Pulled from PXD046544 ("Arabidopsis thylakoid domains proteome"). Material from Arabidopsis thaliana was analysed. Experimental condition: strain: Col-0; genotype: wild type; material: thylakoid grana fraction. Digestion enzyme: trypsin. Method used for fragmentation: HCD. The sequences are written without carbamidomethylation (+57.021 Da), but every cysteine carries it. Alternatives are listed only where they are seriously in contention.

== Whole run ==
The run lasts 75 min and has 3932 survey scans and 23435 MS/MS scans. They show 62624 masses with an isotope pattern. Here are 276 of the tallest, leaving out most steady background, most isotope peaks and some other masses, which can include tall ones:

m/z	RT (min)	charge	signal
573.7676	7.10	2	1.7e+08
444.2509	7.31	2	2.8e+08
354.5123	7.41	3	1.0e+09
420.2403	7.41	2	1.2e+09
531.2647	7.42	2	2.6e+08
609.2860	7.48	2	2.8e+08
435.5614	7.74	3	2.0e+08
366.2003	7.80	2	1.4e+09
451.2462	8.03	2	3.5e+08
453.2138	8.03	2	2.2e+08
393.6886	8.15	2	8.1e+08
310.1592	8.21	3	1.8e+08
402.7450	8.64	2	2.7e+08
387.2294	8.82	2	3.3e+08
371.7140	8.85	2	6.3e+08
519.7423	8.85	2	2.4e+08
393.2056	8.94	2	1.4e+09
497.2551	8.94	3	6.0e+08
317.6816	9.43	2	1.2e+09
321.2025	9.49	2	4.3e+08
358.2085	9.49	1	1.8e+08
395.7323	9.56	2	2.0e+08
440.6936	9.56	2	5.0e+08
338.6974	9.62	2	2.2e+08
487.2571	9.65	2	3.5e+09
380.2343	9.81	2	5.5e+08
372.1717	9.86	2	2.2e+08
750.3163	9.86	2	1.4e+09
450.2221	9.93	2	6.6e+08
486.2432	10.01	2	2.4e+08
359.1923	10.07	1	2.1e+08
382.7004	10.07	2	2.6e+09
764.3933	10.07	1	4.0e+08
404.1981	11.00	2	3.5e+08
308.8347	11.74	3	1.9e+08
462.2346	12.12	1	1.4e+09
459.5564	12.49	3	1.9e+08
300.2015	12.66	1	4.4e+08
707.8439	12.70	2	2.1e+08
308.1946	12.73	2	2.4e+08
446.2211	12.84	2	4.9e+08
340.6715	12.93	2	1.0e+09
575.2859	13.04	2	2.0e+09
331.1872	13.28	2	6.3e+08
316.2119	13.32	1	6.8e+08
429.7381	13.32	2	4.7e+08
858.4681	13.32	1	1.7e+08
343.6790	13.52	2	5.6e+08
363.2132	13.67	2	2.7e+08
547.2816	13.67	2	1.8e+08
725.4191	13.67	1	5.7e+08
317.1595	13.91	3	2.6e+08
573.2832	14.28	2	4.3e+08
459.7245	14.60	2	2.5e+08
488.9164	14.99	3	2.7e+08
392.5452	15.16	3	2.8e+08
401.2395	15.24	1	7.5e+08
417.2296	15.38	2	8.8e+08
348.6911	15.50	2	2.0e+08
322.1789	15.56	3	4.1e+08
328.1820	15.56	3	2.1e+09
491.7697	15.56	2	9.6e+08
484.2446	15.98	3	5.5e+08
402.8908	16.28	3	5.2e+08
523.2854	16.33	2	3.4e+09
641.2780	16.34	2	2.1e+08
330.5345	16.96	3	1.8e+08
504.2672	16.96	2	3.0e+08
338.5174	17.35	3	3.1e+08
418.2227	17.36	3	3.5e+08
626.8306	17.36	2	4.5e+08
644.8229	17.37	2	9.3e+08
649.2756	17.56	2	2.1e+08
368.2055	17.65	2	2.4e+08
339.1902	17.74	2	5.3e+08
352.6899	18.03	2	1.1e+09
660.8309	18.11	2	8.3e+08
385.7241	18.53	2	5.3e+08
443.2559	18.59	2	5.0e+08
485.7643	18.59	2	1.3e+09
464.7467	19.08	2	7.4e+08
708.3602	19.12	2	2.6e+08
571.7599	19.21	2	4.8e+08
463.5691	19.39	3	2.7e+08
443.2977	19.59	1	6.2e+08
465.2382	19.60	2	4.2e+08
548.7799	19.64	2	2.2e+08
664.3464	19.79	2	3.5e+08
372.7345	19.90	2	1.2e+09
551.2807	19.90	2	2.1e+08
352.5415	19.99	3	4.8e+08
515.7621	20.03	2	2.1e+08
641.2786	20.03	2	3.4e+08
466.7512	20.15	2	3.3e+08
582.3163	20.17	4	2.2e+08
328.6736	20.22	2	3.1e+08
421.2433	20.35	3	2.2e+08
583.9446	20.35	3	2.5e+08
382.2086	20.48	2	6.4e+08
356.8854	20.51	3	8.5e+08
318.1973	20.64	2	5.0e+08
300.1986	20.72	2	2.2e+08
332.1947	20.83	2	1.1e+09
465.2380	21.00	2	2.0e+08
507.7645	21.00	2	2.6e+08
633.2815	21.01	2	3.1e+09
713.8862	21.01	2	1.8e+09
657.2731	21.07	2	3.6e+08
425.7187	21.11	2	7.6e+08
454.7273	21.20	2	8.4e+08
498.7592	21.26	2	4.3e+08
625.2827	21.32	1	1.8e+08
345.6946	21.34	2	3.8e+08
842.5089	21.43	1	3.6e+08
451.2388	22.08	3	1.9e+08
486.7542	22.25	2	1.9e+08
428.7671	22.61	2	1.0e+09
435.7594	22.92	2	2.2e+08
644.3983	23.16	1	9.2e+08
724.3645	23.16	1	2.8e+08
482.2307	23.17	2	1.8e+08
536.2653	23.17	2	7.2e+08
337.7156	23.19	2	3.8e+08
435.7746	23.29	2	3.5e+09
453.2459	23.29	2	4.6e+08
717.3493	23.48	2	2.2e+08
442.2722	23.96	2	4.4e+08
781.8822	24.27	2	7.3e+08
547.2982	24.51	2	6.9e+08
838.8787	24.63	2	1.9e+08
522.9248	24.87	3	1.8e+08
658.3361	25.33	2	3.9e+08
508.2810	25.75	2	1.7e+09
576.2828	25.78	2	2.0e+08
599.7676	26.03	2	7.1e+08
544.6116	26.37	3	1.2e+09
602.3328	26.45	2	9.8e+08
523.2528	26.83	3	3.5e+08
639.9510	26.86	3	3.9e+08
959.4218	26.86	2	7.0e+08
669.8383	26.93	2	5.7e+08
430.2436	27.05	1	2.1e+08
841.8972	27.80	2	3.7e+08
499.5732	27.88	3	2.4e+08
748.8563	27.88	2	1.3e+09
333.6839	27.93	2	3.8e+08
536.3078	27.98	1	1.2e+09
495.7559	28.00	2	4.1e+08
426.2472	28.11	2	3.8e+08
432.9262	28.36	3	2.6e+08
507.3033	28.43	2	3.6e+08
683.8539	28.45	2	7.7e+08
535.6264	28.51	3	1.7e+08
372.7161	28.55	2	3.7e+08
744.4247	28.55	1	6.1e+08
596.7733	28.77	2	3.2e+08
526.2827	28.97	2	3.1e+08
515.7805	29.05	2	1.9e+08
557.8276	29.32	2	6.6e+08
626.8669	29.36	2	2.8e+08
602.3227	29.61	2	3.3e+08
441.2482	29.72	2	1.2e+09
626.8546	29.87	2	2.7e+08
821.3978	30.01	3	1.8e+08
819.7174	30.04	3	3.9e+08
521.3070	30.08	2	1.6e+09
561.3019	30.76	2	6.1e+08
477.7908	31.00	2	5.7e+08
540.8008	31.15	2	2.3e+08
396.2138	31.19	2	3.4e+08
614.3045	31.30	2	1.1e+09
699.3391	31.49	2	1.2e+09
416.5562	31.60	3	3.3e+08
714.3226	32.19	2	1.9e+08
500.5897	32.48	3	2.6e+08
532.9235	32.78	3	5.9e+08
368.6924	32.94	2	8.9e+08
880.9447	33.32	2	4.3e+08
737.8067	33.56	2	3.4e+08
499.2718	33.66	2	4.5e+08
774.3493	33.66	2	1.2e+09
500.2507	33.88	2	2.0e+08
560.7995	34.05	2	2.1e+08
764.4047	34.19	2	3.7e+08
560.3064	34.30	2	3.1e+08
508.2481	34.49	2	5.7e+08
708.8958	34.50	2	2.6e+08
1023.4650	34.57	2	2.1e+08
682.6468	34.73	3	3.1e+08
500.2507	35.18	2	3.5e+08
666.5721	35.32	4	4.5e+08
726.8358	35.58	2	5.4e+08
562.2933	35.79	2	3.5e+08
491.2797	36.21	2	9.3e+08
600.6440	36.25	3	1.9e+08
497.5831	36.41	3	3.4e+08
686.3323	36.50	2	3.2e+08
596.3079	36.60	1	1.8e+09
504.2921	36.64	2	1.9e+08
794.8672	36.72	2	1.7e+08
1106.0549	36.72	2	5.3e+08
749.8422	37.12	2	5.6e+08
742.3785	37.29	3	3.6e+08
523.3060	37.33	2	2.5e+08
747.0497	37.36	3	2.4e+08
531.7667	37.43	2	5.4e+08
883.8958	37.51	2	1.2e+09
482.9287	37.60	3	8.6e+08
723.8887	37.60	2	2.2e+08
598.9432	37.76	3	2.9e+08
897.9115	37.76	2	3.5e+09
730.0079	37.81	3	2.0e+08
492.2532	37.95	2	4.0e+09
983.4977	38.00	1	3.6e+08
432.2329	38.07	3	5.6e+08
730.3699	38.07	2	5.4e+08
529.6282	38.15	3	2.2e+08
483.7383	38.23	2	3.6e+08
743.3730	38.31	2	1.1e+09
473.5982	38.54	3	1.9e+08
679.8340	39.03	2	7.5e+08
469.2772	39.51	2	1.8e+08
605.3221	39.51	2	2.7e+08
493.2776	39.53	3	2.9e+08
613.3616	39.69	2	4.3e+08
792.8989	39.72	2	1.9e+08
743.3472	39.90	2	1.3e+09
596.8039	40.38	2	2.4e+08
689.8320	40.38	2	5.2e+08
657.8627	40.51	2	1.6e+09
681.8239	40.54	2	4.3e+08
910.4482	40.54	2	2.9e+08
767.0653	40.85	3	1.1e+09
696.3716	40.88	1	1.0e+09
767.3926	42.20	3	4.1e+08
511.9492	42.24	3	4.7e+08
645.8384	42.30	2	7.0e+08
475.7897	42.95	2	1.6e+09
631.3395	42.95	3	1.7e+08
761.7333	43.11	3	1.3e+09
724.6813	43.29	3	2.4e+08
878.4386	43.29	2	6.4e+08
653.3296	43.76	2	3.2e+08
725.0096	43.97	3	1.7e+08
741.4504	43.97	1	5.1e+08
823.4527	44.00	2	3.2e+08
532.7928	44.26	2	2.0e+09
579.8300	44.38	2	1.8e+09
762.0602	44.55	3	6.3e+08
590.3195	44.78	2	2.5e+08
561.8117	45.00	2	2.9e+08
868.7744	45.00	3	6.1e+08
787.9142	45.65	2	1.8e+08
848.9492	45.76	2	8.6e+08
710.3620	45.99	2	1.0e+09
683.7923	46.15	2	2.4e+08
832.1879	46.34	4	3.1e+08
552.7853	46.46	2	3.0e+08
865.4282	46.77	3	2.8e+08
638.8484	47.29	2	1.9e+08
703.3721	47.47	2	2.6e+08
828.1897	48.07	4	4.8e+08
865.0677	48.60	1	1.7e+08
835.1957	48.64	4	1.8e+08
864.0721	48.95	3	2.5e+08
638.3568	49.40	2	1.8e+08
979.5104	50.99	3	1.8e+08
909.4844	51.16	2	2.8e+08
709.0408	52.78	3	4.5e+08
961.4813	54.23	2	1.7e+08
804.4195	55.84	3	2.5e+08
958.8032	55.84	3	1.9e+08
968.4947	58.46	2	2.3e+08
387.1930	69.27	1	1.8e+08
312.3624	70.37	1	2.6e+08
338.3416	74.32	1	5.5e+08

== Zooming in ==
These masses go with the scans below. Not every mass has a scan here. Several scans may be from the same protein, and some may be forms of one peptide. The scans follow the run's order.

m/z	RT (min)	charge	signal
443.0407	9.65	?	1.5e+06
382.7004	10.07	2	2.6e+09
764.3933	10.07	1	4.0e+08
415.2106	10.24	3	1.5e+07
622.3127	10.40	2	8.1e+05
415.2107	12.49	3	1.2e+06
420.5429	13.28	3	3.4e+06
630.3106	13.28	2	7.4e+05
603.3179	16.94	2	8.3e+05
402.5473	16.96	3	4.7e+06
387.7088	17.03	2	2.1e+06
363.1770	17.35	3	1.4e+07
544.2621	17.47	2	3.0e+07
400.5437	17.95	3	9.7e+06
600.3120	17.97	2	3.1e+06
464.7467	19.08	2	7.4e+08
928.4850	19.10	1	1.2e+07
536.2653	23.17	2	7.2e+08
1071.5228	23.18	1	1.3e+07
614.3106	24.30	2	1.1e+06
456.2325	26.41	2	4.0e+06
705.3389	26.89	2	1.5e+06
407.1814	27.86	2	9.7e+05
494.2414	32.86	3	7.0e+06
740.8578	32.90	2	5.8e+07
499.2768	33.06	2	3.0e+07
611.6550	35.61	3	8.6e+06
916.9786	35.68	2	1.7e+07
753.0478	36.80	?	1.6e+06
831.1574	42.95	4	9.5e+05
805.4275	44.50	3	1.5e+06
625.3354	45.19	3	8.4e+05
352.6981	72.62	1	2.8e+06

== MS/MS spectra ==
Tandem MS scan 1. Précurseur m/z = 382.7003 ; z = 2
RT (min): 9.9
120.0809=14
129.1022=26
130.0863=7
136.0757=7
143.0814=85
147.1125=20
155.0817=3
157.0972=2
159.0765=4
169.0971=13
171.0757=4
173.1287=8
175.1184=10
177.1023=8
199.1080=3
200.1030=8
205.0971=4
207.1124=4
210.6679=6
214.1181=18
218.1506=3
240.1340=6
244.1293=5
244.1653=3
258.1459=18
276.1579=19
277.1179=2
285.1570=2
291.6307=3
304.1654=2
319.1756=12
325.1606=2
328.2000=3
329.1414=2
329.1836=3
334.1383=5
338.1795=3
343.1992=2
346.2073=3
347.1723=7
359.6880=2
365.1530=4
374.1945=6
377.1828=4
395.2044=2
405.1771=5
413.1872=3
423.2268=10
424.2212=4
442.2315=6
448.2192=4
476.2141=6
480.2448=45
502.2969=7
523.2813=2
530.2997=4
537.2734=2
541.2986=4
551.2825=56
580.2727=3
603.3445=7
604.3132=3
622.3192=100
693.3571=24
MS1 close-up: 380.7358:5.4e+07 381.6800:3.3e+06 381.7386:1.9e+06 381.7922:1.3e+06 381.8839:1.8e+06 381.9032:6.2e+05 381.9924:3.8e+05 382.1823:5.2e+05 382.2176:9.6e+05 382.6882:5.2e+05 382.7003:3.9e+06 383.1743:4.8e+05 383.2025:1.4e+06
Peptide candidates:
1. AAAAGFEK 99%
Protein: Photosystem II CP43 reaction center protein (psbC, P56778)
Matched peaks: {"622.3192": "y6", "143.0814": "b2", "551.2825": "y5", "480.2448": "y4", "129.1022": "y1-H2O", "693.3571": "y7", "147.1125": "y1", "276.1579": "y2", "258.1459": "y2-H2O", "214.1181": "b3", "120.0809": "immonium F", "423.2268": "y3", "200.1030": "int AAG", "177.1023": "int GF-CO", "347.1723": "int AAGF", "130.0863": "y1-NH3", "405.1771": "int AGFE", "334.1383": "int GFE", "205.0971": "int GF", "338.1795": "y7-H2O 2+", "604.3132": "y6-H2O", "285.1570": "b4", "277.1179": "int FE"}

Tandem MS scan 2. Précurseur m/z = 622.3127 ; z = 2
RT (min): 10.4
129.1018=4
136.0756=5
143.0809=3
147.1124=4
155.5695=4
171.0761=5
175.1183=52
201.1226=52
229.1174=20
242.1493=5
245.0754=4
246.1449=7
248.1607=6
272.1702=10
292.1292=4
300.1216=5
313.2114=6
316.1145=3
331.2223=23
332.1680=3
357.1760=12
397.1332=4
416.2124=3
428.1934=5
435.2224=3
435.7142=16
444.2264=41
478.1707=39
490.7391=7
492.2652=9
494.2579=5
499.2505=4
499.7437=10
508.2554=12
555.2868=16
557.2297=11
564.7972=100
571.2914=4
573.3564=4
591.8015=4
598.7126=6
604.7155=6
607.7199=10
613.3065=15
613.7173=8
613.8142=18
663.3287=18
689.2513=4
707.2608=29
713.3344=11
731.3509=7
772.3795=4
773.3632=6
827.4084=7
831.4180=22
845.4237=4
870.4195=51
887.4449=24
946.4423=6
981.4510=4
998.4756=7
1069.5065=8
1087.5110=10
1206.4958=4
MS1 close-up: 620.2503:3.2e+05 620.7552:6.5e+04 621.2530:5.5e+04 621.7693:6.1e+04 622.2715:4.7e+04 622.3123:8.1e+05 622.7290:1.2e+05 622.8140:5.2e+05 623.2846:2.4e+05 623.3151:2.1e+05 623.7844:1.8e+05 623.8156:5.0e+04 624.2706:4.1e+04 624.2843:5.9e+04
Peptide candidates:
1. DIQPW(+15.99)QERR 75%
Protein: Photosystem II CP43 reaction center protein (psbC, P56778), if the peptide is right
Matched peaks: {"564.7972": "y8 2+", "175.1183": "y1", "201.1226": "a2", "870.4195": "y6-NH3", "444.2264": "y6 2+", "887.4449": "y6", "331.2223": "y2", "229.1174": "b2", "435.7142": "y6-NH3 2+", "613.3065": "precursor-H2O 2+", "508.2554": "y7 2+", "357.1760": "b3", "557.2297": "int PW(+15.99)QE", "713.3344": "int PW(+15.99)QER", "499.7437": "y7-NH3 2+", "1069.5065": "b8", "998.4756": "y7-NH3", "773.3632": "y5-NH3", "428.1934": "int QPW(+15.99)", "242.1493": "int IQ", "571.2914": "y4-NH3", "499.2505": "y7-H2O 2+", "772.3795": "y5-H2O", "435.2224": "y6-H2O 2+"}

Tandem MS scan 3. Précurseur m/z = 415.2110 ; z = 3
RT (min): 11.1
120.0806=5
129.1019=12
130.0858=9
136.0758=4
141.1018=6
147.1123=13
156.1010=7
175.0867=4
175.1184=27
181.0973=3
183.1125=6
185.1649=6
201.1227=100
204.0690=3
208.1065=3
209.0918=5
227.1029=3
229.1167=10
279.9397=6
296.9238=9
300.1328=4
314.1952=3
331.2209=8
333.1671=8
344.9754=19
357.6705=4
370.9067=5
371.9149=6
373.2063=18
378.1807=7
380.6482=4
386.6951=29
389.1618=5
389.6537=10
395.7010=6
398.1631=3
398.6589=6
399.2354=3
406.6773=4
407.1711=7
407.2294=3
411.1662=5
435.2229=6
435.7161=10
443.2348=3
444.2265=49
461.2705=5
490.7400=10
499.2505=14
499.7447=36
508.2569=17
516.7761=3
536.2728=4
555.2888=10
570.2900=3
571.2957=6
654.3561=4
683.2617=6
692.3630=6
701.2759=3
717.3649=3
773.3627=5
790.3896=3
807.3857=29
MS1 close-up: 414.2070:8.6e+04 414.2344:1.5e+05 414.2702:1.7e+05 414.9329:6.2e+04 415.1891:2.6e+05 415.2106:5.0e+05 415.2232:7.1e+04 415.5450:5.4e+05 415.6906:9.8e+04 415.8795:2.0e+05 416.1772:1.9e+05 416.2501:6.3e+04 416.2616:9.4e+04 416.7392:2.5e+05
Peptide candidates:
1. DIQPW(+15.99)QERR 75%
Protein: Photosystem II CP43 reaction center protein (psbC, P56778), if the peptide is right
Matched peaks: {"201.1227": "a2", "444.2265": "y6 2+", "499.7447": "y7-NH3 2+", "386.6951": "y5-H2O 2+", "175.1184": "y1", "508.2569": "y7 2+", "499.2505": "y7-H2O 2+", "229.1167": "b2", "435.7161": "y6-NH3 2+", "331.2209": "y2", "435.2229": "y6-H2O 2+", "571.2957": "y4-NH3", "395.7010": "y5 2+", "773.3627": "y5-NH3", "300.1328": "int PW(+15.99)", "790.3896": "y5", "443.2348": "y3-NH3", "314.1952": "y2-NH3"}

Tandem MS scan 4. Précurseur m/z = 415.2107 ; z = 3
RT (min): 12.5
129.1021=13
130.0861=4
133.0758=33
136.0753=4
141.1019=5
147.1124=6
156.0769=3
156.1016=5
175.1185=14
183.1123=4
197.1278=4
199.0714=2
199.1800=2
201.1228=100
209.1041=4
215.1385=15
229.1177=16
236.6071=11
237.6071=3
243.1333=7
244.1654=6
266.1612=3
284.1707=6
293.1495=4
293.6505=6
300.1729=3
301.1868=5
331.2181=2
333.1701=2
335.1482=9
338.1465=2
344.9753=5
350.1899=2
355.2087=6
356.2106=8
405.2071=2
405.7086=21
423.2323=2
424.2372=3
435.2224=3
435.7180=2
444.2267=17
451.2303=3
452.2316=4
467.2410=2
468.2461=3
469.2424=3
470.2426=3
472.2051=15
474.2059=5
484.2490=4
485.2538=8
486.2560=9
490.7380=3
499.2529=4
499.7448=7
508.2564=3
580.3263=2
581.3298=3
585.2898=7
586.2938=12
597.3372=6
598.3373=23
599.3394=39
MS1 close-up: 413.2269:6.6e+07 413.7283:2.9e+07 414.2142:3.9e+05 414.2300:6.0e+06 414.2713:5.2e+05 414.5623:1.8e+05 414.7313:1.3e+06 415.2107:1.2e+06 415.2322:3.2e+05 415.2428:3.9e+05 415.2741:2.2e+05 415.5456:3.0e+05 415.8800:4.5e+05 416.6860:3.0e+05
Peptide candidates: unknown

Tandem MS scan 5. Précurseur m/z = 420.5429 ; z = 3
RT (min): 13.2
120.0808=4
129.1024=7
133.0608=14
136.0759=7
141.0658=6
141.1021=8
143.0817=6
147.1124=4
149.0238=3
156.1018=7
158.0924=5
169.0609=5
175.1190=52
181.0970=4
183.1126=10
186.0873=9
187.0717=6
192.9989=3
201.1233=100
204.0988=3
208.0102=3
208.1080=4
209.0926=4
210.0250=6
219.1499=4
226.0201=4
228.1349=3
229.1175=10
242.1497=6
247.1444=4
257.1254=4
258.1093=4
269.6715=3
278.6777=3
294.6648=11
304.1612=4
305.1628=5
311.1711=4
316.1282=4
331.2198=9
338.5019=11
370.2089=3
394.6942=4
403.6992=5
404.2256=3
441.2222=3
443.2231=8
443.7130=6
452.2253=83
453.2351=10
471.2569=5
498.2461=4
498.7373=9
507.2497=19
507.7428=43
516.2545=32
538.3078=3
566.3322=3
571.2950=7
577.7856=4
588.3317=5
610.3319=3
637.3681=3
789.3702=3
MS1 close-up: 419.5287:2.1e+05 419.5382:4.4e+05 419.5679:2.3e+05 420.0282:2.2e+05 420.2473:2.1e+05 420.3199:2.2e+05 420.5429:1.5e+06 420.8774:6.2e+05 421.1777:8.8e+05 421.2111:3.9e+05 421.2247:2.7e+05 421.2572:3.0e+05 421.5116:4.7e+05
Peptide candidates:
1. DIQPW(+31.99)QERR 90%
Protein: Photosystem II CP43 reaction center protein (psbC, P56778)
Matched peaks: {"201.1233": "a2", "452.2253": "y6 2+", "175.1190": "y1", "507.7428": "y7-NH3 2+", "516.2545": "y7 2+", "507.2497": "y7-H2O 2+", "294.6648": "y4 2+", "229.1175": "b2", "331.2198": "y2", "443.2231": "y6-H2O 2+", "571.2950": "y4-NH3", "443.7130": "y6-NH3 2+", "242.1497": "int IQ", "158.0924": "y1-NH3", "403.6992": "y5 2+", "258.1093": "int QE", "394.6942": "y5-H2O 2+", "316.1282": "int PW(+31.99)", "789.3702": "y5-NH3"}

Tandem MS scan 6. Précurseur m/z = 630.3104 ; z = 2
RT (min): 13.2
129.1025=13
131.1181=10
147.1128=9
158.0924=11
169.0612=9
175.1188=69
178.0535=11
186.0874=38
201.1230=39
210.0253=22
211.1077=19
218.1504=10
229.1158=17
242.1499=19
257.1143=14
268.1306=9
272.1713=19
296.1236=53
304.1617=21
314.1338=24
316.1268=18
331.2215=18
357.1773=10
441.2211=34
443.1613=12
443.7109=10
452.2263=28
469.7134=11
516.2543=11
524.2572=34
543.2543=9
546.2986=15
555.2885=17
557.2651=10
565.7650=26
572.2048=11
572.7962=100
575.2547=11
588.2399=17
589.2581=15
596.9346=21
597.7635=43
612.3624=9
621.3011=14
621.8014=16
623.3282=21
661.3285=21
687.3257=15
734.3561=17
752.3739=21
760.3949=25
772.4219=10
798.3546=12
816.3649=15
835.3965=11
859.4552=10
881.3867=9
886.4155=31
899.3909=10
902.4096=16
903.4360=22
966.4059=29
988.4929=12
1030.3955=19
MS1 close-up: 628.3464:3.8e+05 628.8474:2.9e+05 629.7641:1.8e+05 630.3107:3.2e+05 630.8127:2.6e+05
Same neutral mass as scan 5, at another charge and at about the same time. Shared peaks include scan 5's b2, y1, y2, y6 2+ and y7 2+.
Peptide candidates:
1. DIQPW(+31.99)QERR 85%
Protein: Photosystem II CP43 reaction center protein (psbC, P56778)
Matched peaks: {"572.7962": "y8 2+", "175.1188": "y1", "201.1230": "a2", "886.4155": "y6-NH3", "452.2263": "y6 2+", "903.4360": "y6", "211.1077": "b2-H2O", "331.2215": "y2", "229.1158": "b2", "621.8014": "precursor-NH3 2+", "621.3011": "precursor-H2O 2+", "158.0924": "y1-NH3", "516.2543": "y7 2+", "443.7109": "y6-NH3 2+", "357.1773": "b3", "543.2543": "b8 2+"}

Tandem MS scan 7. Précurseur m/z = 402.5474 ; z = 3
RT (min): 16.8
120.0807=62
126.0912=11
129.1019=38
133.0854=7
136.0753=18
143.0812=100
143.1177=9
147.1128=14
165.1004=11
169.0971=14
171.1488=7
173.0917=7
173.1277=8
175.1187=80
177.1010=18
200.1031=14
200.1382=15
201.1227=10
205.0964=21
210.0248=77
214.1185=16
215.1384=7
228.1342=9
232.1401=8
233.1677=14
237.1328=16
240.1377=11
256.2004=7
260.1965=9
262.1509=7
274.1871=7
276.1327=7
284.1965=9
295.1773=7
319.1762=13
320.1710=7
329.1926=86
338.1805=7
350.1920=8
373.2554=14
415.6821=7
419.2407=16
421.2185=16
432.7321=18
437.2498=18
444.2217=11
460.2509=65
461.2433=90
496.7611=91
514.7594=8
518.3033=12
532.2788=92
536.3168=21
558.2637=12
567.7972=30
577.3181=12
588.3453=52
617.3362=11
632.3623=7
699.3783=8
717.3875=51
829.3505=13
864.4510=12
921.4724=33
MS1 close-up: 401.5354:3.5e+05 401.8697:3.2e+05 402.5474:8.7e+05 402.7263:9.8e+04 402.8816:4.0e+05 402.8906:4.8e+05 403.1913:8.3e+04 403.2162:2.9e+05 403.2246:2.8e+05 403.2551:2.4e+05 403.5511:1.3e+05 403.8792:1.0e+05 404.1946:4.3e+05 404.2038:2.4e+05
Compared with scan 1, this peptide measures about 441.23 Da heavier. Shared peaks include that scan's b2 and b3. Shifted by that mass: that scan's y1 to 588.3453 (y5 here), y2 to 717.3875 (y6 here), y3 to 864.4510 (y7 here), y4 to 921.4724 (y8 here).
Peptide candidates:
1. AAAAGFEKGIDR 99%
Protein: Photosystem II CP43 reaction center protein (psbC, P56778)
Matched peaks: {"143.0812": "b2", "532.2788": "y10 2+", "496.7611": "y9 2+", "461.2433": "y8 2+", "175.1187": "y1", "460.2509": "y4", "120.0807": "immonium F", "588.3453": "y5", "717.3875": "y6", "921.4724": "y8", "567.7972": "y11 2+", "205.0964": "int GF", "177.1010": "int GF-CO", "432.7321": "y7 2+", "214.1185": "b3", "200.1031": "int AAG", "864.4510": "y7", "350.1920": "y6-H2O 2+", "699.3783": "y6-H2O", "276.1327": "int AGF"}
Probable second peptide in the scan: VHTVVLNDPGR, charge 3, m/z 402.89; its peaks: y2 232.1401, b2 237.1328, y3 329.1926, b3 338.1805, b4 437.2498, y4 444.2217, b5 536.3168, y5 558.2637

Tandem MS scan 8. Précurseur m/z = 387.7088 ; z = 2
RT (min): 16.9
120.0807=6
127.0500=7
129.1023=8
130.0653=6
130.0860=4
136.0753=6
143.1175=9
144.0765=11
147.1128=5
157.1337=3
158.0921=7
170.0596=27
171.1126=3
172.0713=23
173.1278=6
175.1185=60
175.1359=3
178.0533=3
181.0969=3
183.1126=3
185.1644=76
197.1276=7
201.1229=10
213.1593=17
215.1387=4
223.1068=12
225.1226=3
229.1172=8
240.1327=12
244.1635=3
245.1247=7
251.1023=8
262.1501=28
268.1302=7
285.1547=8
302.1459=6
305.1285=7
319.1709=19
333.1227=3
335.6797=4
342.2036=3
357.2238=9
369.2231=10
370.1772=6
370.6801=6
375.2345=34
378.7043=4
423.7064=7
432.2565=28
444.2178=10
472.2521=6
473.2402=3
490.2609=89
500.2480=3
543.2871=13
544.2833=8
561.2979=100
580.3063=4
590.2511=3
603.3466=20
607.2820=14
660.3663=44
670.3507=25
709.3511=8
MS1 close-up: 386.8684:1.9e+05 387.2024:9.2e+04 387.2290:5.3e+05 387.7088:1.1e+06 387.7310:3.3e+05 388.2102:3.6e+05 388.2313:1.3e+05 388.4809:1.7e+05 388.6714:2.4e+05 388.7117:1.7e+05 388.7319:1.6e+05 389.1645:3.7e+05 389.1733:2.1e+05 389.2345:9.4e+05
Peptide candidates:
1. NGLDLSR 99%
Protein: Photosystem II CP43 reaction center protein (psbC, P56778)
Matched peaks: {"490.2609": "y4", "175.1185": "y1", "660.3663": "y6", "375.2345": "y3", "262.1501": "y2", "172.0713": "b2", "603.3466": "y5", "144.0765": "a2", "357.2238": "y3-H2O", "285.1547": "b3", "245.1247": "y2-NH3", "158.0921": "y1-NH3", "268.1302": "b3-NH3", "472.2521": "y4-H2O", "378.7043": "precursor-H2O 2+", "342.2036": "int LDL"}

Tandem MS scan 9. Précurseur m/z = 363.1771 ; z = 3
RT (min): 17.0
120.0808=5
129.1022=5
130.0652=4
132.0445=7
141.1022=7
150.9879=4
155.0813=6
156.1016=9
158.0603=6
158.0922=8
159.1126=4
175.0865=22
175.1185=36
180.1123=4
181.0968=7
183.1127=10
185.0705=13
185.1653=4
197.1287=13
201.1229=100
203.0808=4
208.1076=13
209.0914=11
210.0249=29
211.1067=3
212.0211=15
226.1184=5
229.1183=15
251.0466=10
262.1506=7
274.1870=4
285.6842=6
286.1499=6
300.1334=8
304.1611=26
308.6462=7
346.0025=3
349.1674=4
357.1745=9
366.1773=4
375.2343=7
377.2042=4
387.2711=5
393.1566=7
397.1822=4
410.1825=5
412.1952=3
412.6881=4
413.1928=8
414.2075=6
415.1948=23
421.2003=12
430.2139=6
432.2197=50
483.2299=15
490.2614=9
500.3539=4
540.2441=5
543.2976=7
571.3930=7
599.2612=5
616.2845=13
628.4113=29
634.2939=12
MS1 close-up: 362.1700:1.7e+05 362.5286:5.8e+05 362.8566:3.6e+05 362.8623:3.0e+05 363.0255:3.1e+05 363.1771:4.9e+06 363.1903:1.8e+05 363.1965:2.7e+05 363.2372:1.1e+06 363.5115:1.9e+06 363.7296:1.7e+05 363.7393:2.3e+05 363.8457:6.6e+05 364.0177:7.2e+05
Compared with scan 6, the neutral mass is about 172.10 Da lighter. Recurring here: scan 6's b2, b3 and y1. Moved by the same mass, divided by the ion's charge: scan 6's y6 2+ to 366.1773 (y5 2+ here).
Peptide candidates:
1. DIQPW(+15.99)QER 75%
Protein: Photosystem II CP43 reaction center protein (psbC, P56778), if the peptide is right
Matched peaks: {"201.1229": "a2", "432.2197": "y3", "175.1185": "y1", "304.1611": "y2", "415.1948": "y3-NH3", "229.1183": "b2", "616.2845": "y4-H2O", "634.2939": "y4", "421.2003": "y6-H2O 2+", "357.1745": "b3", "300.1334": "int PW(+15.99)", "158.0922": "y1-NH3", "308.6462": "y4-H2O 2+", "414.2075": "y3-H2O", "286.1499": "y2-H2O", "226.1184": "int QP", "366.1773": "y5 2+", "211.1067": "b2-H2O"}

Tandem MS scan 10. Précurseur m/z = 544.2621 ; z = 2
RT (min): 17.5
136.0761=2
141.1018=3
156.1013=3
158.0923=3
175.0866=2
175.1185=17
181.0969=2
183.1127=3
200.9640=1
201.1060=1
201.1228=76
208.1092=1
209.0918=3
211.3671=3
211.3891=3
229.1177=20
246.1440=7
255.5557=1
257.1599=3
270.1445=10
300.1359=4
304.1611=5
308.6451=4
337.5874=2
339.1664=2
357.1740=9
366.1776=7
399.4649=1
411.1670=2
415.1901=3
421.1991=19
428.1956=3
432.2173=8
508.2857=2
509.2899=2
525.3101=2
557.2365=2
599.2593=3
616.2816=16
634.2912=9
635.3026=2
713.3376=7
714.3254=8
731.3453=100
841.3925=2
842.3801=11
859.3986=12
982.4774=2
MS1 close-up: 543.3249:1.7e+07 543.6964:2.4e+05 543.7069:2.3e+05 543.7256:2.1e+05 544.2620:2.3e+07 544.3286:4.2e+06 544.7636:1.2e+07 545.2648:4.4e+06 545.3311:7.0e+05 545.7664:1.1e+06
Compared with scan 6, the neutral mass is about 172.10 Da lighter. Recurring here: scan 6's b2, b3 and y1. Moved by the same mass, divided by the ion's charge: that scan's y6 to 731.3453 (y5 here), y6 2+ to 366.1776 (y5 2+ here).
Peptide candidates:
1. DIQPW(+15.99)QER 75%
Protein: Photosystem II CP43 reaction center protein (psbC, P56778), if the peptide is right
Matched peaks: {"731.3453": "y5", "201.1228": "a2", "229.1177": "b2", "421.1991": "y6-H2O 2+", "175.1185": "y1", "616.2816": "y4-H2O", "859.3986": "y6", "842.3801": "y6-NH3", "357.1740": "b3", "634.2912": "y4", "432.2173": "y3", "714.3254": "y5-NH3", "366.1776": "y5 2+", "713.3376": "y5-H2O", "304.1611": "y2", "308.6451": "y4-H2O 2+", "300.1359": "int PW(+15.99)", "415.1901": "y3-NH3", "158.0923": "y1-NH3", "841.3925": "y6-H2O", "557.2365": "int PW(+15.99)QE", "339.1664": "b3-H2O"}

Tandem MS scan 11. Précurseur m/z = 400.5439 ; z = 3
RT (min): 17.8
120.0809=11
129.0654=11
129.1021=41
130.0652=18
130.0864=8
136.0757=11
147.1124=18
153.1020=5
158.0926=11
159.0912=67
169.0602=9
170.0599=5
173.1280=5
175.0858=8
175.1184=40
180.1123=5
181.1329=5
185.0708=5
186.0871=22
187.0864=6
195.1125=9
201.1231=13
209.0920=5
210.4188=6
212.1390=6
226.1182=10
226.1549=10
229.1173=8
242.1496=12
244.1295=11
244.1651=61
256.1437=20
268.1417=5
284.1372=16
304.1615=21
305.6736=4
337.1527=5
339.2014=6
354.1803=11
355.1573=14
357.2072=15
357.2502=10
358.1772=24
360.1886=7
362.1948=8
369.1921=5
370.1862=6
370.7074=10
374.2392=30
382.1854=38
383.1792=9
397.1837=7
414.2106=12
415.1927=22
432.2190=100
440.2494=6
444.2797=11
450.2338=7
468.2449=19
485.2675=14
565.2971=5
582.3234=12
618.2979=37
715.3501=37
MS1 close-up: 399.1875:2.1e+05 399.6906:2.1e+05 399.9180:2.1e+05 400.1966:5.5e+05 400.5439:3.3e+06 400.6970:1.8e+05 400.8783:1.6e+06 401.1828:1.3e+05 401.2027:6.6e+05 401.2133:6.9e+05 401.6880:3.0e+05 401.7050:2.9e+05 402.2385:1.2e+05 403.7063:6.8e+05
Peptide candidates:
1. KDIQPWQER 99%
Protein: Photosystem II CP43 reaction center protein (psbC, P56778)
Matched peaks: {"432.2190": "y3", "159.0912": "immonium W", "175.1184": "y1", "618.2979": "y4", "715.3501": "y5", "358.1772": "y5 2+", "415.1927": "y3-NH3", "304.1615": "y2", "256.1437": "int PW-CO", "468.2449": "b4-NH3", "284.1372": "int PW", "357.2072": "b3", "485.2675": "b4", "201.1231": "int DI-CO", "242.1496": "int IQ", "414.2106": "y3-H2O", "582.3234": "b5", "244.1295": "b2", "158.0926": "y1-NH3", "226.1182": "b2-H2O", "229.1173": "int DI", "339.2014": "b3-H2O", "565.2971": "b5-NH3"}

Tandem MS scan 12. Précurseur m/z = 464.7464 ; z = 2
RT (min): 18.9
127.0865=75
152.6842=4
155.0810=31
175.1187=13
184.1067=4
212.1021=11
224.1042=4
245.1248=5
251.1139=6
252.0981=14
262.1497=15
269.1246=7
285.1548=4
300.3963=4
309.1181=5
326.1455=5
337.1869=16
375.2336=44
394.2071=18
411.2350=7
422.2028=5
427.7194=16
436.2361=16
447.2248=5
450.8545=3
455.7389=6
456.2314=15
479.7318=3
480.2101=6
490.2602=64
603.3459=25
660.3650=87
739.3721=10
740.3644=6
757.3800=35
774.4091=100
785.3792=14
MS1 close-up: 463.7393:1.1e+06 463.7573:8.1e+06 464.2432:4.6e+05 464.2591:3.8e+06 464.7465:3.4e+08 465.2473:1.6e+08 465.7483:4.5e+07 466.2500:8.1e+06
Compared with scan 8, the neutral mass is about 154.08 Da heavier. The peaks in common include scan 8's y1, y2, y3, y4, y5 and y6. Moved by the same mass: that scan's b2 to 326.1455 (b4 here).
Peptide candidates:
1. GPNGLDLSR 99%
Protein: Photosystem II CP43 reaction center protein (psbC, P56778)
Matched peaks: {"774.4091": "y7", "660.3650": "y6", "127.0865": "a2", "490.2602": "y4", "375.2336": "y3", "757.3800": "y7-NH3", "155.0810": "b2", "603.3459": "y5", "436.2361": "y8 2+", "427.7194": "y8-NH3 2+", "456.2314": "precursor-NH3 2+", "262.1497": "y2", "252.0981": "b3-NH3", "175.1187": "y1", "212.1021": "int PN", "269.1246": "b3", "455.7389": "precursor-H2O 2+", "251.1139": "b3-H2O", "326.1455": "b4", "309.1181": "b4-NH3", "422.2028": "b5-NH3", "245.1248": "y2-NH3", "285.1548": "int NGL", "184.1067": "int PN-CO"}

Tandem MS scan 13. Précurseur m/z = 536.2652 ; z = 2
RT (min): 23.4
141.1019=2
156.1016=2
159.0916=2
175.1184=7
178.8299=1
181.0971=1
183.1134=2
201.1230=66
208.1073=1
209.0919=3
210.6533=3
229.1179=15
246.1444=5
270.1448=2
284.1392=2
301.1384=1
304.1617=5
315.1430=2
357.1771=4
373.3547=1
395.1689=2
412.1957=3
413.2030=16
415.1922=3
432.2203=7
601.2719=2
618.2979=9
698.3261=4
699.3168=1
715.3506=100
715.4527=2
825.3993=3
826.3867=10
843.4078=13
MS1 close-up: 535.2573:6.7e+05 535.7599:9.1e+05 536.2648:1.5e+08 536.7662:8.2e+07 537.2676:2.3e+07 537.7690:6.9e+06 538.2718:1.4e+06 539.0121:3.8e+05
Compared with scan 11, the neutral mass is about 128.09 Da lighter. Shared peaks include that scan's y1, y2, y3, y4 and y5. Moved by the same mass: that scan's b3 to 229.1179 (b2 here), b4 to 357.1771 (b3 here).
Peptide candidates:
1. DIQPWQER 99%
Protein: Photosystem II CP43 reaction center protein (psbC, P56778)
Matched peaks: {"715.3506": "y5", "201.1230": "a2", "413.2030": "y6-H2O 2+", "229.1179": "b2", "843.4078": "y6", "826.3867": "y6-NH3", "618.2979": "y4", "432.2203": "y3", "175.1184": "y1", "304.1617": "y2", "357.1771": "b3", "698.3261": "y5-NH3", "825.3993": "y6-H2O", "412.1957": "int QPW", "415.1922": "y3-NH3", "159.0916": "immonium W", "315.1430": "int WQ", "284.1392": "int PW", "601.2719": "y4-NH3", "301.1384": "y4-NH3 2+"}

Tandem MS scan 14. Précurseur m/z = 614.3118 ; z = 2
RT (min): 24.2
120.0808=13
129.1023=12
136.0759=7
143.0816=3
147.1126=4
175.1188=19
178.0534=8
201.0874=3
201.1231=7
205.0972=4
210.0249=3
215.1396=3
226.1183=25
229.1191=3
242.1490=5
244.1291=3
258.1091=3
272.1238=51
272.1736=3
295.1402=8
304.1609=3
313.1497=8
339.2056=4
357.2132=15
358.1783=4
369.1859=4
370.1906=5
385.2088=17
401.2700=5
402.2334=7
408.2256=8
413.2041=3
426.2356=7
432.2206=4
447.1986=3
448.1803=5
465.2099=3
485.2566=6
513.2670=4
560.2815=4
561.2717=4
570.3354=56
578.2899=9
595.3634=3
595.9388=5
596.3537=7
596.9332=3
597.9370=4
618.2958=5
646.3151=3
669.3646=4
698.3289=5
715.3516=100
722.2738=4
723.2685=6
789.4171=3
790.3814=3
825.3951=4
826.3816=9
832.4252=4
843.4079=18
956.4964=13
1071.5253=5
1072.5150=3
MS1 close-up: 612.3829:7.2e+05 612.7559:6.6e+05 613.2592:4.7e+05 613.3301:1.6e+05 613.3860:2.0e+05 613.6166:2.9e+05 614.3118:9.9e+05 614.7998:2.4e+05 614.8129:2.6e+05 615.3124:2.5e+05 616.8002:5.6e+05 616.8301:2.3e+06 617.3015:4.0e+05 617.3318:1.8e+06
Against scan 11, the neutral mass is about 28.00 Da heavier. Recurring here: scan 11's y1, y2, y3, y4, y5 and y5 2+. Shifted by that mass: scan 11's b2 to 272.1238, b3 to 385.2088, b4 to 513.2670.
Peptide candidates:
1. K(+27.99)DIQPWQER 90%
Protein: Photosystem II CP43 reaction center protein (psbC, P56778)
Matched peaks: {"715.3516": "y5", "272.1238": "b2", "226.1183": "int QP", "175.1188": "y1", "843.4079": "y6", "385.2088": "b3", "357.2132": "a3", "956.4964": "y7", "129.1023": "a1", "826.3816": "y6-NH3", "201.1231": "int DI-CO", "1071.5253": "y8", "618.2958": "y4", "242.1490": "int IQ", "698.3289": "y5-NH3", "432.2206": "y3", "513.2670": "b4", "825.3951": "y6-H2O", "358.1783": "y5 2+", "413.2041": "y6-H2O 2+", "258.1091": "int QE", "304.1609": "y2", "244.1291": "a2", "229.1191": "int DI"}

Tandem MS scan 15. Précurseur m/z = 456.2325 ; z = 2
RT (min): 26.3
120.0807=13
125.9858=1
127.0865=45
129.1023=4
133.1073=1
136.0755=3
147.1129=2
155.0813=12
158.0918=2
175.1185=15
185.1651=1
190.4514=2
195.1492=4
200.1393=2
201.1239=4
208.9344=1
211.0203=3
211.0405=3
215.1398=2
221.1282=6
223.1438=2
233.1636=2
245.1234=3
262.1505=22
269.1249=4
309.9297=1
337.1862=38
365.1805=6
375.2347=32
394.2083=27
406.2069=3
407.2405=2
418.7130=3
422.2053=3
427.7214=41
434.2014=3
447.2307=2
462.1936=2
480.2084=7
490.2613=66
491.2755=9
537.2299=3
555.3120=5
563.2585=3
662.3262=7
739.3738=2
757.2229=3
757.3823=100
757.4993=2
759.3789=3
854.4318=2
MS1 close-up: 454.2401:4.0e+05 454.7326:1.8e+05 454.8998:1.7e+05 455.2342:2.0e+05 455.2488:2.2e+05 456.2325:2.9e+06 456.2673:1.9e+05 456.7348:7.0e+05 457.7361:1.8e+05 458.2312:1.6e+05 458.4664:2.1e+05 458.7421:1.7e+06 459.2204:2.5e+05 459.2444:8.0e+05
Peptide candidates:
1. GPN(-17.03)GLDLSR 45%
Protein: Photosystem II CP43 reaction center protein (psbC, P56778), if the peptide is right
Matched peaks: {"757.3823": "y7", "490.2613": "y4", "127.0865": "a2", "427.7214": "y8 2+", "375.2347": "y3", "394.2083": "a5", "262.1505": "y2", "175.1185": "y1", "155.0813": "b2", "480.2084": "int PN(-17.03)GLD", "365.1805": "int PN(-17.03)GL", "201.1239": "int LS", "422.2053": "b5", "418.7130": "y8-H2O 2+", "537.2299": "b6", "245.1234": "y2-NH3", "447.2307": "precursor-H2O 2+", "854.4318": "y8", "739.3738": "y7-H2O", "158.0918": "y1-NH3"}

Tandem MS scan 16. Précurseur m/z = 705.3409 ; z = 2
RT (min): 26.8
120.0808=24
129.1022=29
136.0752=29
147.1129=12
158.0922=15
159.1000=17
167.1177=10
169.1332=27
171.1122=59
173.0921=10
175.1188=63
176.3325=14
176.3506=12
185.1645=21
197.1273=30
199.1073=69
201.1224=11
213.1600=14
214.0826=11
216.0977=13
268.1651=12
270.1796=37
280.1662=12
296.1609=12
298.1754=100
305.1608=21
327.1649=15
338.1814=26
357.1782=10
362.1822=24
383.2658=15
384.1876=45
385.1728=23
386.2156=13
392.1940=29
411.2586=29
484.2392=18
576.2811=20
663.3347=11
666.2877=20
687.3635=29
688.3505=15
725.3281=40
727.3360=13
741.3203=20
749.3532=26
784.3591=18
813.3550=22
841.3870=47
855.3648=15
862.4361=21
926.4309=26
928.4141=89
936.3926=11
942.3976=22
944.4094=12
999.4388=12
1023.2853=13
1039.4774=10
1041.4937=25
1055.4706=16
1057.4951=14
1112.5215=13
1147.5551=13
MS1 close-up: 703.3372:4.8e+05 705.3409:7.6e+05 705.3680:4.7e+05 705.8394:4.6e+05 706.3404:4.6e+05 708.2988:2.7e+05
Peptide candidates:
1. PTGEVIFGGETM(+15.99)R 99%
Protein: Photosystem II CP43 reaction center protein (psbC, P56778)
Matched peaks: {"199.1073": "b2", "175.1188": "y1", "171.1122": "a2", "926.4309": "y8", "749.3532": "y7-CH4SO", "120.0808": "immonium F", "385.1728": "b4", "813.3550": "y7", "862.4361": "y8-CH4SO", "666.2877": "y6", "484.2392": "b5", "158.0922": "y1-NH3", "357.1782": "a4"}

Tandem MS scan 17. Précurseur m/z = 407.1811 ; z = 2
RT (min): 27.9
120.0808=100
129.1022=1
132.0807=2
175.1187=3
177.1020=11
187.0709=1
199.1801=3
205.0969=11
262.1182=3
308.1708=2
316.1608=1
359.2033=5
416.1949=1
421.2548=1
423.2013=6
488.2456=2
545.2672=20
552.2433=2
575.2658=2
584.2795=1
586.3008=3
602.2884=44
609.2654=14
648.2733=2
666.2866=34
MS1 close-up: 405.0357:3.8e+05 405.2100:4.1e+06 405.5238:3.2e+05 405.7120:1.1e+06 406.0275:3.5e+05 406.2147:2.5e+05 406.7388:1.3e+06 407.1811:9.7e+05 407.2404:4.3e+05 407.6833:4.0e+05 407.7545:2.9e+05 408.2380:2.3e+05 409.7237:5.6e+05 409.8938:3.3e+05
Peptide candidates:
1. FGGETM(+15.99)R 99%
Protein: Photosystem II CP43 reaction center protein (psbC, P56778)
Matched peaks: {"120.0808": "immonium F", "602.2884": "y6-CH4SO", "666.2866": "y6", "545.2672": "y5-CH4SO", "609.2654": "y5", "205.0969": "b2", "177.1020": "a2", "423.2013": "y3", "359.2033": "y3-CH4SO", "175.1187": "y1", "262.1182": "b3", "488.2456": "y4-CH4SO", "552.2433": "y4", "648.2733": "y6-H2O", "187.0709": "int GE"}

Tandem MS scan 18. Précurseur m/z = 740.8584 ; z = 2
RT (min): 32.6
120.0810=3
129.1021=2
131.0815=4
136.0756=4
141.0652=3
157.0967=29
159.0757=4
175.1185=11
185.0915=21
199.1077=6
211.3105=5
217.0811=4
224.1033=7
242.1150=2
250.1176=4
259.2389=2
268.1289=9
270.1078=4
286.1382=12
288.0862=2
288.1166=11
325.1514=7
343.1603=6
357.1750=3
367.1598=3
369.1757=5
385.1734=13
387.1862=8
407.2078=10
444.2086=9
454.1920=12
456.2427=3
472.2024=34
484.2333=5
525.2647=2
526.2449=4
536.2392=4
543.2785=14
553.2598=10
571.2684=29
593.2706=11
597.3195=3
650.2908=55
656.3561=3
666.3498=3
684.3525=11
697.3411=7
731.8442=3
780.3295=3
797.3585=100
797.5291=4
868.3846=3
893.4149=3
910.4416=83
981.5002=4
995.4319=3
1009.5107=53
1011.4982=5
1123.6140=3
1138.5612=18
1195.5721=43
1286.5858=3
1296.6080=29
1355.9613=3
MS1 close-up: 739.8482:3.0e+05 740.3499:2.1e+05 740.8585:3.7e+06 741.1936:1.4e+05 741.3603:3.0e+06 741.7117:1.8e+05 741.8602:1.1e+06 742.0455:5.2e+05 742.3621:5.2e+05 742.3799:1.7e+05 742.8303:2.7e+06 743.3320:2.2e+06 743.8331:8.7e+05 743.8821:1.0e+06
Peptide candidates:
1. SPTGEVIFGGETMR 99%
Protein: Photosystem II CP43 reaction center protein (psbC, P56778)
Matched peaks: {"797.3585": "y7", "910.4416": "y8", "650.2908": "y6", "1009.5107": "y9", "1195.5721": "y11", "472.2024": "b5", "571.2684": "b6", "157.0967": "a2", "185.0915": "b2", "1138.5612": "y10", "543.2785": "a6", "385.1734": "int PTGE", "454.1920": "b5-H2O", "286.1382": "b3", "288.1166": "int TGE", "593.2706": "y5", "684.3525": "b7", "175.1185": "y1", "553.2598": "b6-H2O", "407.2078": "y3", "444.2086": "a5", "268.1289": "b3-H2O", "387.1862": "int TGEV", "325.1514": "b4-H2O", "697.3411": "y13 2+", "199.1077": "int PT", "343.1603": "b4", "159.0757": "int TG", "270.1078": "int TGE-H2O", "131.0815": "int TG-CO", "780.3295": "y7-NH3", "656.3561": "a7", "597.3195": "int PTGEVI", "120.0810": "immonium F", "666.3498": "b7-H2O", "141.0652": "int TG-H2O", "731.8442": "precursor-H2O 2+", "893.4149": "y8-NH3"}

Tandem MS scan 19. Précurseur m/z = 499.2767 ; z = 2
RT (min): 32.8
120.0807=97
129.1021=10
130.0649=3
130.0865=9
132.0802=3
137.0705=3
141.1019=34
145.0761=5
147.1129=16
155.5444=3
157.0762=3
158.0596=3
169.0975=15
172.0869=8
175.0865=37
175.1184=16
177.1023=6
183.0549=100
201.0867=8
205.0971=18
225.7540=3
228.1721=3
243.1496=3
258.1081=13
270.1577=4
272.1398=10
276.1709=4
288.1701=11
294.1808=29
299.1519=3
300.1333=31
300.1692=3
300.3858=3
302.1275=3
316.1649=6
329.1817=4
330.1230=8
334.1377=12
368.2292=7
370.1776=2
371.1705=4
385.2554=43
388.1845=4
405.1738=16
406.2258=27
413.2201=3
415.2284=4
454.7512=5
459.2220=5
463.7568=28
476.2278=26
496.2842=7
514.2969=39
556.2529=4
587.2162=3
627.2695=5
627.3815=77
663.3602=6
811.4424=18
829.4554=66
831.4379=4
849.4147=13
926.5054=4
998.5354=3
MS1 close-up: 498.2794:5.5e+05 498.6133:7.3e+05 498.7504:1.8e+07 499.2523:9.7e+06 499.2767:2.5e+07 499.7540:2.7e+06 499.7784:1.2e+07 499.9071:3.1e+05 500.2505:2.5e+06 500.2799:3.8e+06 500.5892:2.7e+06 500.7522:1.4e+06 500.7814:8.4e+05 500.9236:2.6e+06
Peptide candidates:
1. APW(+15.99)LEPLR 90%
Protein: Photosystem II CP43 reaction center protein (psbC, P56778)
Matched peaks: {"627.3815": "y5", "829.4554": "y6", "385.2554": "y3", "514.2969": "y4", "141.1019": "a2", "300.1333": "int PW(+15.99)", "463.7568": "y7 2+", "406.2258": "y6-H2O 2+", "811.4424": "y6-H2O", "175.1184": "y1", "169.0975": "b2", "288.1701": "int W(+15.99)L-CO", "272.1398": "int PW(+15.99)-CO", "368.2292": "y3-NH3", "496.2842": "y4-H2O", "316.1649": "int W(+15.99)L", "454.7512": "y7-H2O 2+", "371.1705": "b3", "926.5054": "y7", "415.2284": "y6 2+", "413.2201": "int PW(+15.99)L"}

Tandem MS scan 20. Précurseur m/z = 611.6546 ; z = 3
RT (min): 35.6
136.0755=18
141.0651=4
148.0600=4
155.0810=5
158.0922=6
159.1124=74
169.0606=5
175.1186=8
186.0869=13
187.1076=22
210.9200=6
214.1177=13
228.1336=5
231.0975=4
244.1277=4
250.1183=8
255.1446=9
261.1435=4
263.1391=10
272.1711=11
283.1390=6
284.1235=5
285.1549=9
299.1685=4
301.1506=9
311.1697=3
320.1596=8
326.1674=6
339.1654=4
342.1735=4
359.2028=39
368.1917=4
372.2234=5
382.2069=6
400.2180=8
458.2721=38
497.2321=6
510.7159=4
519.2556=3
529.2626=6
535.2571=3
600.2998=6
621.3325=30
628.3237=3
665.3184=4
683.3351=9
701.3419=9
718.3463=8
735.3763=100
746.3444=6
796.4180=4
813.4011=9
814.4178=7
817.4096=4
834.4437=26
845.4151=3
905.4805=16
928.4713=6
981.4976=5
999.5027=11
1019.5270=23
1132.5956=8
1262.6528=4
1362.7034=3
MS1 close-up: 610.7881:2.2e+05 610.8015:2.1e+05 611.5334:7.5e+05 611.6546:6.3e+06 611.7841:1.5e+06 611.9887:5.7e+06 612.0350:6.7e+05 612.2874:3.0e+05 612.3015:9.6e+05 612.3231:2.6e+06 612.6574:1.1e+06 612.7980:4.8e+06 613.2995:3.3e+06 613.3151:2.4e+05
Peptide candidates:
1. SVGGVATEINAVNYVSPR 99%
Protein: Photosystem II CP43 reaction center protein (psbC, P56778)
Matched peaks: {"735.3763": "y6", "159.1124": "a2", "359.2028": "y3", "458.2721": "y4", "621.3325": "y5", "834.4437": "y7", "1019.5270": "y9", "187.1076": "b2", "136.0755": "immonium Y", "905.4805": "y8", "186.0869": "int NA", "214.1177": "int VN", "272.1711": "y2", "999.5027": "b11", "263.1391": "int YV", "301.1506": "b4", "255.1446": "y2-NH3", "683.3351": "b8-H2O", "701.3419": "b8", "285.1549": "int NAV", "175.1186": "y1", "1132.5956": "y10", "400.2180": "b5", "718.3463": "y6-NH3", "814.4178": "b9", "928.4713": "b10", "158.0922": "y1-NH3", "382.2069": "b5-H2O", "283.1390": "b4-H2O", "981.4976": "b11-H2O", "372.2234": "a5", "228.1336": "int IN", "231.0975": "int TE", "368.1917": "y6 2+", "817.4096": "y7-NH3", "342.1735": "y3-NH3", "299.1685": "int INA", "244.1277": "b3", "796.4180": "b9-H2O", "311.1697": "y5 2+", "1362.7034": "y12"}

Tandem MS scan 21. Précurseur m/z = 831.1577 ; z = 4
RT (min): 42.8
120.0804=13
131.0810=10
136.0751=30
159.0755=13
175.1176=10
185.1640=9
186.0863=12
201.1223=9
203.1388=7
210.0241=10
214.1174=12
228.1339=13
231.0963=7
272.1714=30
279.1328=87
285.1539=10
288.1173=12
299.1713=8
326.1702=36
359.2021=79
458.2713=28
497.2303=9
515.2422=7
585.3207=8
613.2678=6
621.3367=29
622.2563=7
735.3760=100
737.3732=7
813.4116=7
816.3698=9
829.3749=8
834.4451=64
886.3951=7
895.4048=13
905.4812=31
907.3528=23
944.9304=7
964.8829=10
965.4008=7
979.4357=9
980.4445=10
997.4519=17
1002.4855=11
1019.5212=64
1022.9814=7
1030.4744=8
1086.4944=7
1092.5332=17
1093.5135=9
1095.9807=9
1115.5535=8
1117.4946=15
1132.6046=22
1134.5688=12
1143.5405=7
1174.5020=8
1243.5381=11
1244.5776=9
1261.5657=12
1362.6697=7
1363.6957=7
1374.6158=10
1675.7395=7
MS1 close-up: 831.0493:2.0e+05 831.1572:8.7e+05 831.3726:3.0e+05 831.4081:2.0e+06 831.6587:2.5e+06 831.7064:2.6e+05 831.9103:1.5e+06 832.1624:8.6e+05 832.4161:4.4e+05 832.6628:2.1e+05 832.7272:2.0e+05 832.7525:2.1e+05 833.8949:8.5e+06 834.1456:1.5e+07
Compared with scan 20, the neutral mass is about 1488.66 Da heavier. The peaks in common include scan 20's y3, y4, y5, y6, y7, y8, y9 and y10. Moved by the same mass: that scan's b2 to 1675.7395 (b16 here).
Peptide candidates:
1. SAEYM(+15.99)THAPLGSLN(+0.98)SVGGVATEINAVNYVSPR 80%
2. SAEYMTH(+15.99)APLGSLN(+0.98)SVGGVATEINAVNYVSPR 10%
Too few site-determining ions to place the modification firmly.
Protein: Photosystem II CP43 reaction center protein (psbC, P56778)
Matched peaks for the leading candidate: {"735.3760": "y6", "359.2021": "y3", "1019.5212": "y9", "834.4451": "y7", "905.4812": "y8", "136.0751": "immonium Y", "272.1714": "y2", "621.3367": "y5", "458.2713": "y4", "907.3528": "b8", "1132.6046": "y10", "1117.4946": "b10", "228.1339": "int IN", "895.4048": "b18 2+", "159.0755": "b2", "214.1174": "int VN", "288.1173": "b3", "186.0863": "int NA", "1261.5657": "b12", "1243.5381": "b12-H2O", "1002.4855": "y9-NH3", "131.0810": "a2", "175.1176": "y1", "285.1539": "int NAV", "980.4445": "b20 2+", "1374.6158": "b13", "1244.5776": "b25 2+", "201.1223": "int SL", "829.3749": "b16-H2O 2+", "299.1713": "int INA", "1174.5020": "b11", "1086.4944": "b22-H2O 2+", "886.3951": "b18-H2O 2+", "1362.6697": "y12", "944.9304": "b19 2+", "1675.7395": "b16", "231.0963": "int TE", "1143.5405": "b23-NH3 2+"}

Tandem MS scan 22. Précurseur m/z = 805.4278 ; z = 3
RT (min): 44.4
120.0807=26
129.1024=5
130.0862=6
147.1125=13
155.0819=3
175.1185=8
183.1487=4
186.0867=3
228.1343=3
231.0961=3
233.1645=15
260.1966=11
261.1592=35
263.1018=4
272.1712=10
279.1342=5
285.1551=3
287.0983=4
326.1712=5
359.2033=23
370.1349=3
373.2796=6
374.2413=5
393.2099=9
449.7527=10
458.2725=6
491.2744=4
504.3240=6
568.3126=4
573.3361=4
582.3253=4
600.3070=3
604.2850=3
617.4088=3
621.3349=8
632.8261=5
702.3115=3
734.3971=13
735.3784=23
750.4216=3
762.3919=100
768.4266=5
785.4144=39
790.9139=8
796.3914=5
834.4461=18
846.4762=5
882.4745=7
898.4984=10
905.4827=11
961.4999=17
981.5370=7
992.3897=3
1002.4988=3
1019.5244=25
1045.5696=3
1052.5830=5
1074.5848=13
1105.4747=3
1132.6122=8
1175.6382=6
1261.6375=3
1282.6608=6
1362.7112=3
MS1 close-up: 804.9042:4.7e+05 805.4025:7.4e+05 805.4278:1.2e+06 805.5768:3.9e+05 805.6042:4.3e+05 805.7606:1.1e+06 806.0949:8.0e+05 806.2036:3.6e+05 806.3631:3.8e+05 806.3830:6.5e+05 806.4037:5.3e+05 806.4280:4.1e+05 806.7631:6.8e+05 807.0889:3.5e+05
Compared with scan 20, the neutral mass is about 581.32 Da heavier. Recurring here: that scan's y4, y5, y6, y7, y8, y9, y10 and y12. Moved by the same mass: that scan's b2 to 768.4266 (b8 here), b4 to 882.4745 (b10 here), b5 to 981.5370 (b11 here), b8 to 1282.6608 (b14 here).
Peptide candidates:
1. PLGSLNSVGGVATEINAVNYVSPR 99%
Protein: Photosystem II CP43 reaction center protein (psbC, P56778)
Matched peaks: {"1019.5244": "y9", "359.2033": "y3", "735.3784": "y6", "834.4461": "y7", "905.4827": "y8", "272.1712": "y2", "621.3349": "y5", "175.1185": "y1", "1132.6122": "y10", "981.5370": "b11", "882.4745": "b10", "458.2725": "y4", "1282.6608": "b14", "1052.5830": "b12", "768.4266": "b8", "582.3253": "b6", "183.1487": "a2", "750.4216": "b8-H2O", "1362.7112": "y12", "228.1343": "int GVA", "1002.4988": "y9-NH3", "285.1551": "int NAV"}

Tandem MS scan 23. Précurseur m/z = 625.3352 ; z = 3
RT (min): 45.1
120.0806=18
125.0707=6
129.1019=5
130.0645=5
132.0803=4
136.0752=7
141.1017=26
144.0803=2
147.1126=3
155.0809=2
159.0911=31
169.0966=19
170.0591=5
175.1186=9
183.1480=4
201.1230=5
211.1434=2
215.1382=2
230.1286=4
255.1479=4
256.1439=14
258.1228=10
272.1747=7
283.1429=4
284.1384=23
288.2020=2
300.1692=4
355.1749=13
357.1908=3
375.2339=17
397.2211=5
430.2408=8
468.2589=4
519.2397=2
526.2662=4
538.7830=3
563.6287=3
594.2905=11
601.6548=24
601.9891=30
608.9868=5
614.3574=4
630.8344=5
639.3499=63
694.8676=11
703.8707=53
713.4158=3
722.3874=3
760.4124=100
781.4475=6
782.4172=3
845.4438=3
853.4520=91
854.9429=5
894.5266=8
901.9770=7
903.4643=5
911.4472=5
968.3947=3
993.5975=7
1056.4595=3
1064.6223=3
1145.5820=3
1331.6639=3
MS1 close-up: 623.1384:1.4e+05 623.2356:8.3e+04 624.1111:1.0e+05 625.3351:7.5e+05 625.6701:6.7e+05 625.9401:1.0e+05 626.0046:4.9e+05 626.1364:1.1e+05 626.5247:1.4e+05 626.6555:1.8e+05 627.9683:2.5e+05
Compared with scan 19, this peptide measures about 876.44 Da heavier. Shared peaks include scan 19's b2 and y1. Shifted by that mass, divided by the ion's charge: scan 19's y6 2+ to 853.4520 (y15 2+ here), y7 2+ to 901.9770 (y16 2+ here).
Peptide candidates:
1. APWLEPLRGPN(-17.03)GLDLSR 65%
Protein: Photosystem II CP43 reaction center protein (psbC, P56778), if the peptide is right
Matched peaks: {"760.4124": "y14 2+", "853.4520": "y15 2+", "639.3499": "y12 2+", "703.8707": "y13 2+", "159.0911": "immonium W", "601.9891": "y16 3+ M+1", "141.1017": "a2", "601.6548": "y16 3+", "284.1384": "int PW", "169.0966": "b2", "375.2339": "y3", "256.1439": "int PW-CO", "355.1749": "b3", "694.8676": "y13-H2O 2+", "175.1186": "y1", "901.9770": "y16 2+", "272.1747": "int WL-CO", "911.4472": "y9", "201.1230": "int LS", "630.8344": "y12-NH3 2+", "397.2211": "int PWL", "526.2662": "int PWLE", "300.1692": "int WL", "183.1480": "int PL-CO", "468.2589": "b4", "155.0809": "int GP", "211.1434": "int PL"}

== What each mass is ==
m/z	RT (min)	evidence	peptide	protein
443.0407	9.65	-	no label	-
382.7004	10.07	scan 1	AAAAGFEK	psbC
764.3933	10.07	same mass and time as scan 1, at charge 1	AAAAGFEK	psbC
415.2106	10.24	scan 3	DIQPW(+15.99)QERR (uncertain)	psbC, if the peptide is right
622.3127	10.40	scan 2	DIQPW(+15.99)QERR (uncertain)	psbC, if the peptide is right
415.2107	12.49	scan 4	no label	-
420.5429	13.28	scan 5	DIQPW(+31.99)QERR	psbC
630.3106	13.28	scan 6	DIQPW(+31.99)QERR	psbC
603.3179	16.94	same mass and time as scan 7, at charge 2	AAAAGFEKGIDR	psbC
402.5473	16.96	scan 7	AAAAGFEKGIDR	psbC
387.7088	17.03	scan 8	NGLDLSR	psbC
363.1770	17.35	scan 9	DIQPW(+15.99)QER (uncertain)	psbC, if the peptide is right
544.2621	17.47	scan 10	DIQPW(+15.99)QER (uncertain)	psbC, if the peptide is right
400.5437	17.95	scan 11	KDIQPWQER	psbC
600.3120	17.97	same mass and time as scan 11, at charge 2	KDIQPWQER	psbC
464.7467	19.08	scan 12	GPNGLDLSR	psbC
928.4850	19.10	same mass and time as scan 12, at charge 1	GPNGLDLSR	psbC
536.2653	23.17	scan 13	DIQPWQER	psbC
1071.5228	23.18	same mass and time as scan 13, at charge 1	DIQPWQER	psbC
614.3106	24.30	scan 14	K(+27.99)DIQPWQER	psbC
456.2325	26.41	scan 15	GPN(-17.03)GLDLSR (only a guess)	psbC, if the peptide is right
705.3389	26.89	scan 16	PTGEVIFGGETM(+15.99)R	psbC
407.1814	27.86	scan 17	FGGETM(+15.99)R	psbC
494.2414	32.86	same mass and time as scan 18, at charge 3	SPTGEVIFGGETMR	psbC
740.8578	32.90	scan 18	SPTGEVIFGGETMR	psbC
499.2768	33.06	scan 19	APW(+15.99)LEPLR	psbC
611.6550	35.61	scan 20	SVGGVATEINAVNYVSPR	psbC
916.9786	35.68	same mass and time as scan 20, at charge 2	SVGGVATEINAVNYVSPR	psbC
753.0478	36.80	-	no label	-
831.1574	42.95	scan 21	SAEYM(+15.99)THAPLGSLN(+0.98)SVGGVATEINAVNYVSPR (site uncertain)	psbC
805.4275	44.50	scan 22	PLGSLNSVGGVATEINAVNYVSPR	psbC
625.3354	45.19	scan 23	APWLEPLRGPN(-17.03)GLDLSR (uncertain)	psbC, if the peptide is right
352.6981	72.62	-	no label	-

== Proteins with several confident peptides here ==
- Scans 1, 5, 6, 7, 8, 11, 12, 13, 14, 16, 17, 18, 19, 20, 21 and 22: 14 peptides of Photosystem II CP43 reaction center protein (psbC, P56778). These scans cover residues 344-357, 363-379, 382-423 and 450-461 of its 473 residues. Scans 2, 3, 9, 10, 15 and 23 may belong here too.